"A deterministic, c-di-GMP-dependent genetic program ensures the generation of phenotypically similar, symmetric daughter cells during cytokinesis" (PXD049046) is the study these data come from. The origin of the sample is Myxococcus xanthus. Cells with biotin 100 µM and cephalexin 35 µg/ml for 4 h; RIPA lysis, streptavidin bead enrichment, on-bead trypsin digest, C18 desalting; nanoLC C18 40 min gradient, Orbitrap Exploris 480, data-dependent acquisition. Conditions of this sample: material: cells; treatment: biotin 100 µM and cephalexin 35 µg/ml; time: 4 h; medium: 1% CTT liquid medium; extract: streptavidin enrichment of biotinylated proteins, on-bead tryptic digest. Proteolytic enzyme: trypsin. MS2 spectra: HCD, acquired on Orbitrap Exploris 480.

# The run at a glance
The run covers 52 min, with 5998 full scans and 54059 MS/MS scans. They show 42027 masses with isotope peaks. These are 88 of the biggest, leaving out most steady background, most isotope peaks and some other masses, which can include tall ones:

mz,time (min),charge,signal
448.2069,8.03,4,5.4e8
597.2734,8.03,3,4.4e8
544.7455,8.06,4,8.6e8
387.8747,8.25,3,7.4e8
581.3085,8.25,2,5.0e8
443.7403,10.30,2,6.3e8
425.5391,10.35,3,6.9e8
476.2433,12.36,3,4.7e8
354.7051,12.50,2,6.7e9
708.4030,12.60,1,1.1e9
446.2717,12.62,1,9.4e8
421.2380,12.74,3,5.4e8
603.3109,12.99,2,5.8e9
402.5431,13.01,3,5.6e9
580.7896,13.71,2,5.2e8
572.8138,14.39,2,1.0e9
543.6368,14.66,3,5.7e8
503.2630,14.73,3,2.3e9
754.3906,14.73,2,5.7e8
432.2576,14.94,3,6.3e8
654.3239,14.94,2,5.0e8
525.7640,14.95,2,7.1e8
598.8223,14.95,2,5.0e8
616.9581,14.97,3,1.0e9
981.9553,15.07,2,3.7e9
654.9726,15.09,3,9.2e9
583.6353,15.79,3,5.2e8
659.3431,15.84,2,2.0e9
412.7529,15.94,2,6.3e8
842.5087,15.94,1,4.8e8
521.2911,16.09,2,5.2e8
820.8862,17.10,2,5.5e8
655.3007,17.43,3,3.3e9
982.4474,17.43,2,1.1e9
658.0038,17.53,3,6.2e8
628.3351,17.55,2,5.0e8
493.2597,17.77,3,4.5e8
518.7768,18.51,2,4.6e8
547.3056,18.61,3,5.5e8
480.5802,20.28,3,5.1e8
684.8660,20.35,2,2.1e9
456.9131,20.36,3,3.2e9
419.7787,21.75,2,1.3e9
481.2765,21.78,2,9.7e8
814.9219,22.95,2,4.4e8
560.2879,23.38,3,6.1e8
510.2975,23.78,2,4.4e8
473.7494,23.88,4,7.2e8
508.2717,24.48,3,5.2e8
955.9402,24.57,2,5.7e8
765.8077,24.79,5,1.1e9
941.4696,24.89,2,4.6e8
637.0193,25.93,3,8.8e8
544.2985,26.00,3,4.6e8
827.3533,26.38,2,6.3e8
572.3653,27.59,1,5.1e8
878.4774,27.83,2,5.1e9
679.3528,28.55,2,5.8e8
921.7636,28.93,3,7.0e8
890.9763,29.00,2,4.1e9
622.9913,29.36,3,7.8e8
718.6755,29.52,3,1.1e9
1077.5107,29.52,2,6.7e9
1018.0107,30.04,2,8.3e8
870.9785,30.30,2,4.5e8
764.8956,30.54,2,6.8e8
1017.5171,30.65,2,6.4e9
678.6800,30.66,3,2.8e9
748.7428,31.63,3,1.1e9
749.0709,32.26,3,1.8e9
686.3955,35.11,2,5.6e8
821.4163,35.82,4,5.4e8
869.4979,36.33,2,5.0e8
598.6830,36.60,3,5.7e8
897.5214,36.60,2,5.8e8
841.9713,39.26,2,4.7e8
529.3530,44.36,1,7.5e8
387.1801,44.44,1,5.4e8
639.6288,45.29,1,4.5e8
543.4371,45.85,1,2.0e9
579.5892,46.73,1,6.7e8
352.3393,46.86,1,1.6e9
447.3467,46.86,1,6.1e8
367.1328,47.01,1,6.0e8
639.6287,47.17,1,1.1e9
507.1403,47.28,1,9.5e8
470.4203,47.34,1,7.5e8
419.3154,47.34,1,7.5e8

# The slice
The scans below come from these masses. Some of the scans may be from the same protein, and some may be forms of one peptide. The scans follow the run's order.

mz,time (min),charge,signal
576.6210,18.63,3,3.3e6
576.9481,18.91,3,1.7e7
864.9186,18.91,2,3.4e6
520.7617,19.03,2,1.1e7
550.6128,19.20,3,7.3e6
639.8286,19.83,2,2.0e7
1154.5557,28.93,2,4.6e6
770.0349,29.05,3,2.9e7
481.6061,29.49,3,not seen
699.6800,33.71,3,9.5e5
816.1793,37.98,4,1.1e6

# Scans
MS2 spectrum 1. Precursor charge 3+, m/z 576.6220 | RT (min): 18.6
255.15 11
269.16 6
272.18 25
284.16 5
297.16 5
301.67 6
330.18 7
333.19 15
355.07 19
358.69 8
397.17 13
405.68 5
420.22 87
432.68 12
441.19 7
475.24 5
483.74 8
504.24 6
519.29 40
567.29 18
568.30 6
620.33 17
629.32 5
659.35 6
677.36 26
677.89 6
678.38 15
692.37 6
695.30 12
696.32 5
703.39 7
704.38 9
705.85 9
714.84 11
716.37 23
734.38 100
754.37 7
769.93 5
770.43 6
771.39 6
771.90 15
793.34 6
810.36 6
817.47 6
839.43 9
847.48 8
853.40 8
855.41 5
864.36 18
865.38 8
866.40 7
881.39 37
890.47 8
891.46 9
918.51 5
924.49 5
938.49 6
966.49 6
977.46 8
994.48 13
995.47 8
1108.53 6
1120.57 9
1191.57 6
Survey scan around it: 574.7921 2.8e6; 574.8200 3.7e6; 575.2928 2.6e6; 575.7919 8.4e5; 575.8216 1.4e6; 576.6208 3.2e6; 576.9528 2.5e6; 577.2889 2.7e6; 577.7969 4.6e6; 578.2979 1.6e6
Possible peptides: {"WLNGHSDALGGTVSASR": 0.99}
Fragment assignments:
272.18,a2
301.67,y6-H2O++
330.18,y7-H2O++
333.19,y3
358.69,y8-H2O++
397.17,b7-NH3++
405.68,b7++
420.22,y4
432.68,b8-NH3++
441.19,b8++
519.29,y5
620.33,y6
629.32,y13++
659.35,y7-H2O
677.36,y7
705.85,y15-H2O++
714.84,y15++
716.37,y8-H2O
734.38,y8
771.39,y16++
793.34,b7-NH3
810.36,b7
853.40,a8
864.36,b8-NH3
881.39,b8
918.51,y10
966.49,a9
977.46,b9-NH3
994.48,b9
1108.53,b11
1120.57,y12
1191.57,b12-H2O

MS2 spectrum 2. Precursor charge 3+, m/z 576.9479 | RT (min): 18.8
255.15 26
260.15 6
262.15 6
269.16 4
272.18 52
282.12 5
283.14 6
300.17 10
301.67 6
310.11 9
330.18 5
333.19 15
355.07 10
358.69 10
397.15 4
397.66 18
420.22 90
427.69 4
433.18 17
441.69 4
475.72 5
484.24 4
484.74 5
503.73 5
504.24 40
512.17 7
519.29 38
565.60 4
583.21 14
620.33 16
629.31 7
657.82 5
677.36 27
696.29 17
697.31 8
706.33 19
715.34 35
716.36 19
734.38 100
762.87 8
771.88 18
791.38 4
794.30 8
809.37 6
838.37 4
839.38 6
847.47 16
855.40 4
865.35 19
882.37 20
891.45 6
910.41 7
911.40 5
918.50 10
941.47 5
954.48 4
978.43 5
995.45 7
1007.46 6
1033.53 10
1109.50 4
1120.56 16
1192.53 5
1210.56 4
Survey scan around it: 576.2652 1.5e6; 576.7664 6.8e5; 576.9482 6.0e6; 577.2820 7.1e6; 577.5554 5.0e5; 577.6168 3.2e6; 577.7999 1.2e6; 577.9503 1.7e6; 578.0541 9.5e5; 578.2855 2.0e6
Compared with scan 1, the neutral mass is about 0.98 Da heavier. The peaks in common include scan 1's y4, y5, y6, y7, y8, y10, y12 and y13++. Shifted by that mass, divided by the ion's charge: that scan's b8 to 882.37, b8++ to 441.69, b9 to 995.45, b11 to 1109.50, y15++ to 715.34.
Possible peptides: {"WLN(deam)GHSDALGGTVSASR": 0.99}
Fragment assignments:
260.15,y5++
262.15,y2
272.18,a2
282.12,int. GHS
300.17,b2
301.67,y6-H2O++
310.11,int. N(deam)GH
330.18,y7-H2O++
333.19,y3
358.69,y8-H2O++
397.15,int. N(deam)GHS
397.66,b7-NH3++
420.22,y4
433.18,b8-NH3++
441.69,b8++
519.29,y5
620.33,y6
629.31,y13++
657.82,y14++
677.36,y7
706.33,y15-H2O++
715.34,y15++
716.36,y8-H2O
734.38,y8
762.87,y16-H2O++
771.88,y16++
794.30,b7-NH3
847.47,y9
865.35,b8-NH3
882.37,b8
918.50,y10
978.43,b9-NH3
995.45,b9
1033.53,y11
1109.50,b11
1120.56,y12
1192.53,b12-H2O
1210.56,b12

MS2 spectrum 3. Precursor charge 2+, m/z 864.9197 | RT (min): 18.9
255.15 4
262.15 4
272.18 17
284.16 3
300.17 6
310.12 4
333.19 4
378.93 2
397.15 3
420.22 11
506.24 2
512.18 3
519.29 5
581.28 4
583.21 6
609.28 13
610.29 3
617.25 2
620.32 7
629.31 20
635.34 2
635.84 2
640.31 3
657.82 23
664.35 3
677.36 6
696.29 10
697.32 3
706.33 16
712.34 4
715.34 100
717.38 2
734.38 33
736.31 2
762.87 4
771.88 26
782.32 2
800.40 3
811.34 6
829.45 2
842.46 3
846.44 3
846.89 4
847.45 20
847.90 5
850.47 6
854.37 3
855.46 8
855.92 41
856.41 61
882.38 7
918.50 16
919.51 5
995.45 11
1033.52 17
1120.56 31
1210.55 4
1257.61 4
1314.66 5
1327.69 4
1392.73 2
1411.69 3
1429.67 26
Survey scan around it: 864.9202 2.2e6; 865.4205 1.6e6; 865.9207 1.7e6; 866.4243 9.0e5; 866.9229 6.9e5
Same neutral mass as scan 2, in a different charge state and at about the same time. Shared peaks include that scan's y8, y10, y11, y12, y13++, y14++, y15++ and y16++.
Possible peptides: {"WLN(deam)GHSDALGGTVSASR": 0.99}
Fragment assignments:
262.15,y2
272.18,a2
300.17,b2
310.12,int. N(deam)GH
333.19,y3
397.15,int. N(deam)GHS
420.22,y4
519.29,y5
581.28,a5
609.28,b5
629.31,y13++
657.82,y14++
677.36,y7
706.33,y15-H2O++
715.34,y15++
734.38,y8
762.87,y16-H2O++
771.88,y16++
811.34,b7
829.45,y9-H2O
855.92,precursor-H2O++
856.41,precursor-NH3++
882.38,b8
918.50,y10
995.45,b9
1033.52,y11
1120.56,y12
1210.55,b12
1257.61,y13
1314.66,y14
1429.67,y15

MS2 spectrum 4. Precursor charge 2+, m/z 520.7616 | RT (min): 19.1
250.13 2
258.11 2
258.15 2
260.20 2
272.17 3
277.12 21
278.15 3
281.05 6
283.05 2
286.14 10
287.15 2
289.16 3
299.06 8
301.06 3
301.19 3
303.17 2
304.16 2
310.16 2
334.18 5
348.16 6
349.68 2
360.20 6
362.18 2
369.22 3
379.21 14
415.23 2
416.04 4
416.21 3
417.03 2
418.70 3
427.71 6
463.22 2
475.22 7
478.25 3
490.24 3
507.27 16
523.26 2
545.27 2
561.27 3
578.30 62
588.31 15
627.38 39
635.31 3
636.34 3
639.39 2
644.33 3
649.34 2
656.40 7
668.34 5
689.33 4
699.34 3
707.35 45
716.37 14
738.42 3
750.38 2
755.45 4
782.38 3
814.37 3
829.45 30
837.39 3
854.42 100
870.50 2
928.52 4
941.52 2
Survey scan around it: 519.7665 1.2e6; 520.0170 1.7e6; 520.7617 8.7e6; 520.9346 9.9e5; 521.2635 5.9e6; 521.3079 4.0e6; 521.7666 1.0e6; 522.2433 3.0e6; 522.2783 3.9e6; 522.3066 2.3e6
Possible peptides: {"SVFEAQGFR": 0.99}
Fragment assignments:
277.12,int. FE
334.18,b3
348.16,int. FEA
362.18,y3-NH3
379.21,y3
418.70,y7-H2O++
427.71,y7++
463.22,b4
490.24,y4-NH3
507.27,y4
561.27,y5-NH3
578.30,y5
689.33,y6-H2O
707.35,y6
837.39,y7-NH3
854.42,y7

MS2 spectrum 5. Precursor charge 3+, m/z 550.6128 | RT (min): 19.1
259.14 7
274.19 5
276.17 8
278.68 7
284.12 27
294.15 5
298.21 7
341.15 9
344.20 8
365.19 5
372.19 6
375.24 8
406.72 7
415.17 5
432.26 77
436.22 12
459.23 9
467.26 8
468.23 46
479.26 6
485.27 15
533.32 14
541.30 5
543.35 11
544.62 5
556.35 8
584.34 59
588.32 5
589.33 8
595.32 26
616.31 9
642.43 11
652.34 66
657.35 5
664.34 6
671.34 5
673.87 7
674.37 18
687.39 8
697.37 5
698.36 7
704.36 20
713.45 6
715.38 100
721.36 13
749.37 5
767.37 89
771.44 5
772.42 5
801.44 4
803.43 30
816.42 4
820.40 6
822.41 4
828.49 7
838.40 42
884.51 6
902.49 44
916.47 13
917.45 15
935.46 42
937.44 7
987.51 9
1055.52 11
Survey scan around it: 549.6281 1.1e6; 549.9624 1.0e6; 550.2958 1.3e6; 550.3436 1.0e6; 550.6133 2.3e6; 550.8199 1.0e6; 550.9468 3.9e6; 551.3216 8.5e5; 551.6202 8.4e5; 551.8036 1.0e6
Possible peptides: {"AGDKLVMPADGYGVTR": 0.99}
Fragment assignments:
259.14,y2-NH3
276.17,y2
284.12,int. PAD
341.15,int. PADG
344.20,int. LVM
372.19,b4
375.24,y3
406.72,b8++
415.17,int. MPAD
432.26,y4
459.23,y9-H2O++
467.26,b5-H2O
468.23,y9++
485.27,b5
584.34,b6
595.32,y5
652.34,y6
687.39,a7
697.37,b7-H2O
698.36,b7-NH3
715.38,b7
767.37,y7
820.40,y8-H2O
838.40,y8
917.45,y9-H2O
935.46,y9
1055.52,b11
Probably co-isolated: VVVVDDSIVR, charge 2, m/z 550.82; its peaks: y2 274.19, b3 298.21, y5 589.33, y6 704.36, y7 803.43, y8 902.49

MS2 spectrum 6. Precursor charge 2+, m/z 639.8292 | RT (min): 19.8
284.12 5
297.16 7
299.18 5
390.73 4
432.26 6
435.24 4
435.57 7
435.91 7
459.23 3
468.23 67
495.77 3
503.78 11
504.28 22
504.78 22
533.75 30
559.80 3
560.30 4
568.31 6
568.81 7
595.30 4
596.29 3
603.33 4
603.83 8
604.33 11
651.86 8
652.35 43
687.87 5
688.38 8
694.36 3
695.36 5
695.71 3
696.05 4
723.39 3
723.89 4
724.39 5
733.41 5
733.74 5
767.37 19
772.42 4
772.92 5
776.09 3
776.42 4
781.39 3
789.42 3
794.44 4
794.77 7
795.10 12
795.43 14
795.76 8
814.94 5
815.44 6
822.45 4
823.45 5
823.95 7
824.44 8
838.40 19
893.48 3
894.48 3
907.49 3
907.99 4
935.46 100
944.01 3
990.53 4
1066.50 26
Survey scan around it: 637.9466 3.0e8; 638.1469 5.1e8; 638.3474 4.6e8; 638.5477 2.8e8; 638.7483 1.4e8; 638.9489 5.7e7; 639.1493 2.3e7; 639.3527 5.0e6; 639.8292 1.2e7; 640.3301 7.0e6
Relative to scan 5, this peptide measures about 371.17 Da lighter. The peaks in common include scan 5's y4, y7, y8, y9 and y9++.
Possible peptides: {"LVMPADGYGVTR": 0.99}
Fragment assignments:
284.12,int. PAD
432.26,y4
459.23,y9-H2O++
468.23,y9++
533.75,y10++
767.37,y7
838.40,y8
935.46,y9
1066.50,y10

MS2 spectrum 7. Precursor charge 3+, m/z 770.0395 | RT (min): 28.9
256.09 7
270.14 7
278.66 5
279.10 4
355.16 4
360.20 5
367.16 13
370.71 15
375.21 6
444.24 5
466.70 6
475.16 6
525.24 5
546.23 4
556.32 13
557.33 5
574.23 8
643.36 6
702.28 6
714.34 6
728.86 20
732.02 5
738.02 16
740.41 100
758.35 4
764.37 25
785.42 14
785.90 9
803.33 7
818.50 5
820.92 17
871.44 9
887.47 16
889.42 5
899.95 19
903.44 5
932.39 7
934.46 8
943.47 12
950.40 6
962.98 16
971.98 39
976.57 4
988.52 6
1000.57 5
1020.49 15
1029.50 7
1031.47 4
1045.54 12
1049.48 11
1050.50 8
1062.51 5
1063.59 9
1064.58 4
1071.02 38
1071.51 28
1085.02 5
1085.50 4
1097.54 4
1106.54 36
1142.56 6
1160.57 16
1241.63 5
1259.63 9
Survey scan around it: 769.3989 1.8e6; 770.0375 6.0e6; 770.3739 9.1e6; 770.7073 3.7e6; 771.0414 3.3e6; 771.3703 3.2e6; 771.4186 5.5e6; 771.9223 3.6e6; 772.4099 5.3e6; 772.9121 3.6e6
Possible peptides: {"AC(cam)QDVGATFVVDGTFPSPVGQR": 0.99}
Fragment assignments:
278.66,y5++
360.20,y3
370.71,y7++
444.24,y8++
475.16,b4
556.32,y5
574.23,b5
702.28,b7
740.41,y7
764.37,precursor-NH3+++
803.33,b8
887.47,y8
932.39,b9-H2O
950.40,b9
988.52,y9
1031.47,b10-H2O
1045.54,y10
1049.48,b10
1142.56,y11-H2O
1160.57,y11
1241.63,y12-H2O
1259.63,y12

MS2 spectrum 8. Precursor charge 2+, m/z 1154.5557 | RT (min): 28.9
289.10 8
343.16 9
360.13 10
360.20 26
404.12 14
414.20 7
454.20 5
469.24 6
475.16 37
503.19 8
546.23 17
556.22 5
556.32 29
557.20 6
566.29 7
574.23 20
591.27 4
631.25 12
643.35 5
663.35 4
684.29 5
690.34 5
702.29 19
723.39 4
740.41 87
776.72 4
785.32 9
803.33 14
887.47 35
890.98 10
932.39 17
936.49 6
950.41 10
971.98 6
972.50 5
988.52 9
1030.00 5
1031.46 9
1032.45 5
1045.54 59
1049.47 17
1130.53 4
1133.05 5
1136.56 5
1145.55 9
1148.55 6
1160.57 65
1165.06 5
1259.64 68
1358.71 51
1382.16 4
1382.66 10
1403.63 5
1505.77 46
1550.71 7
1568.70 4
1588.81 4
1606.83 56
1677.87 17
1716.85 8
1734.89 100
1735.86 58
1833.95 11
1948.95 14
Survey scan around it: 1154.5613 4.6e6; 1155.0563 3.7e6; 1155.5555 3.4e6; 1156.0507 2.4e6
Same neutral mass as scan 7, in a different charge state and at about the same time. The peaks in common include that scan's y3, y5, y7, y8, y9, y10, y11 and y12.
Possible peptides: {"AC(cam)QDVGATFVVDGTFPSPVGQR": 0.99}
Fragment assignments:
289.10,int. C(cam)Q
343.16,int. QDV
360.13,b3
360.20,y3
404.12,int. C(cam)QD
475.16,b4
546.23,a5
556.22,b5-H2O
556.32,y5
557.20,b5-NH3
566.29,int. PSPVGQ
574.23,b5
631.25,b6
643.35,y6
702.29,b7
740.41,y7
785.32,b8-H2O
803.33,b8
887.47,y8
932.39,b9-H2O
950.41,b9
988.52,y9
1031.46,b10-H2O
1032.45,b10-NH3
1045.54,y10
1049.47,b10
1130.53,b11-H2O
1145.55,precursor-H2O++
1160.57,y11
1259.64,y12
1358.71,y13
1403.63,b14-H2O
1505.77,y14
1550.71,b15-H2O
1568.70,b15
1588.81,y15-H2O
1606.83,y15
1677.87,y16
1716.85,y17-H2O
1734.89,y17
1833.95,y18
1948.95,y19

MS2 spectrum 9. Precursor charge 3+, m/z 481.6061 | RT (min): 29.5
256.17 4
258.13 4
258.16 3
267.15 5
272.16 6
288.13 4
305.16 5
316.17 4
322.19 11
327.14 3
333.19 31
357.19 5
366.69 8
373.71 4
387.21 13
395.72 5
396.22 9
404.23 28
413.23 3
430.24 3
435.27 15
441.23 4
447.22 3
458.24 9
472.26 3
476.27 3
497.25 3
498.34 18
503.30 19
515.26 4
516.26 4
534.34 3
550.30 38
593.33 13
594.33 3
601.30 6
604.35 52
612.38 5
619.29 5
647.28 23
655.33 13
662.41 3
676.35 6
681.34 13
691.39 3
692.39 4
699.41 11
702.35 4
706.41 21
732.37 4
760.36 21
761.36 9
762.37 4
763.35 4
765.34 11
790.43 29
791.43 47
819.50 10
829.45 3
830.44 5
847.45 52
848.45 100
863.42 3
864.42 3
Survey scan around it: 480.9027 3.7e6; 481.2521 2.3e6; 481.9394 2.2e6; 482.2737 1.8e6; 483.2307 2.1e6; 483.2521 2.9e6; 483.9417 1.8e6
Possible peptides: {"MVLAESISNPLLR": 0.90}
Fragment assignments:
498.34,y4
550.30,y10++
612.38,y5
699.41,y6

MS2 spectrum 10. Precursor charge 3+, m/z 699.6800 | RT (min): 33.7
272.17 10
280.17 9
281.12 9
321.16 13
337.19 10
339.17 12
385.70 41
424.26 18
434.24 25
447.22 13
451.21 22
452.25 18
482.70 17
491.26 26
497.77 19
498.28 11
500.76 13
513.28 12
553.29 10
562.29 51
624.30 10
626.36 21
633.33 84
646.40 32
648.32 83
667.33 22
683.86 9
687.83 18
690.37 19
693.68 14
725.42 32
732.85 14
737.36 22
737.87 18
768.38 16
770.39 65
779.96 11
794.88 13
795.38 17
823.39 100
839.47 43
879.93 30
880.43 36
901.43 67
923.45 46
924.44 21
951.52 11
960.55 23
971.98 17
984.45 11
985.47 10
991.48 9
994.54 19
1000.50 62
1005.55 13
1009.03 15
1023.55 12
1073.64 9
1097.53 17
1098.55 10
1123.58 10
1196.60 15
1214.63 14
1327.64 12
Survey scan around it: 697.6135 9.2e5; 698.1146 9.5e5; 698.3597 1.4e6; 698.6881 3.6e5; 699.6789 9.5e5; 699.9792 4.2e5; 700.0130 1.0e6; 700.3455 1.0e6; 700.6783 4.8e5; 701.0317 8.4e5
Possible peptides: {"PGPSLGDVC(cam)TLVMHAASASAR": 0.99}
Fragment assignments:
321.16,b4-H2O
339.17,b4
385.70,y8++
424.26,a5
434.24,b5-H2O
451.21,y9++
452.25,b5
491.26,y5
500.76,y10++
562.29,y6
624.30,b7
633.33,y7
648.32,y19+++
667.33,y20+++
687.83,y13++
693.68,precursor-H2O+++
732.85,b14++
737.36,y14++
768.38,b15++
770.39,y8
794.88,y15++
795.38,y15++ isotope
823.39,y16++
879.93,y17++
880.43,y17++ isotope
901.43,y9
923.45,y18++
971.98,y19++
984.45,b10
991.48,y20-H2O++
1000.50,y10
1097.53,b11
1196.60,b12
1214.63,y12
1327.64,b13

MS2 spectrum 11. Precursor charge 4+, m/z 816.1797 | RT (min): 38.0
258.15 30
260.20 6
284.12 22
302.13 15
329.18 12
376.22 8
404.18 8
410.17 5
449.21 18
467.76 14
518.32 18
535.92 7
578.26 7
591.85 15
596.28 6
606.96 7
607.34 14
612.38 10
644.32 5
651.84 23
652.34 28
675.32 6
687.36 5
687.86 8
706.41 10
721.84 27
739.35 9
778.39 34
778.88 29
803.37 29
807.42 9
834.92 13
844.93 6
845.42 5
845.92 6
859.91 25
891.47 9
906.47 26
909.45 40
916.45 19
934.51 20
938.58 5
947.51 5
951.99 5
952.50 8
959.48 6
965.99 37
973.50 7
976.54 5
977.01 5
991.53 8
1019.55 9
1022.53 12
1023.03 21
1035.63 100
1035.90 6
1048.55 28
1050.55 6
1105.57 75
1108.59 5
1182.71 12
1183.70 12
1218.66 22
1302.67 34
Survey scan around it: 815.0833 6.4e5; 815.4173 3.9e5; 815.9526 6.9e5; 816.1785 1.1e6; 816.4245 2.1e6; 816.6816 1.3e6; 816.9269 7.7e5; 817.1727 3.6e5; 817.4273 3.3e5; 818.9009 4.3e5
Possible peptides: {"VIYPGLTSHPDHATAQELLLGGGPMVAFEIK": 0.90}
Fragment assignments:
260.20,y2
376.22,b3
467.76,y8++
607.34,y5
644.32,b18+++
675.32,int. PMVAFE
706.41,y6
844.93,b16++
909.45,b17++
934.51,y8
965.99,b18++
991.53,y9
1022.53,b19++
1023.03,b19++ isotope
1048.55,y10
1105.57,y11
1218.66,y12
Probably co-isolated: SGLAPDALGAFLDEVR, charge 2, m/z 815.92; its peaks: b3 258.15, b4 329.18, y8 906.47, y9 1019.55, y12 1302.67

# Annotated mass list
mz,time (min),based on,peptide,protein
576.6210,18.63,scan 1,WLNGHSDALGGTVSASR,Cys/Met metabolism PLP-dependent enzyme (Q1DAY0)
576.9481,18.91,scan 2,WLN(deam)GHSDALGGTVSASR,Cys/Met metabolism PLP-dependent enzyme (Q1DAY0)
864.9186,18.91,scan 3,WLN(deam)GHSDALGGTVSASR,Cys/Met metabolism PLP-dependent enzyme (Q1DAY0)
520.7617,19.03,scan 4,SVFEAQGFR,Cys/Met metabolism PLP-dependent enzyme (Q1DAY0)
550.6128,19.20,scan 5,AGDKLVMPADGYGVTR,Cys/Met metabolism PLP-dependent enzyme (Q1DAY0)
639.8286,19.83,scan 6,LVMPADGYGVTR,Cys/Met metabolism PLP-dependent enzyme (Q1DAY0)
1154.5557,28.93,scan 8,AC(cam)QDVGATFVVDGTFPSPVGQR,Cys/Met metabolism PLP-dependent enzyme (Q1DAY0)
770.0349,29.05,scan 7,AC(cam)QDVGATFVVDGTFPSPVGQR,Cys/Met metabolism PLP-dependent enzyme (Q1DAY0)
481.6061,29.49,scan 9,MVLAESISNPLLR,Cys/Met metabolism PLP-dependent enzyme (Q1DAY0)
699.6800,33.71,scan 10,PGPSLGDVC(cam)TLVMHAASASAR,Cys/Met metabolism PLP-dependent enzyme (Q1DAY0)
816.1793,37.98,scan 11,VIYPGLTSHPDHATAQELLLGGGPMVAFEIK,Cys/Met metabolism PLP-dependent enzyme (Q1DAY0)

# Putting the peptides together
- Scans 1, 2, 3, 4, 5, 6, 7, 8, 9, 10 and 11: 8 peptides of Cys/Met metabolism PLP-dependent enzyme (MXAN_1955, Q1DAY0). These scans cover residues 89-113, 148-160, 170-191, 207-223, 282-312 and 331-351 of its 394 residues.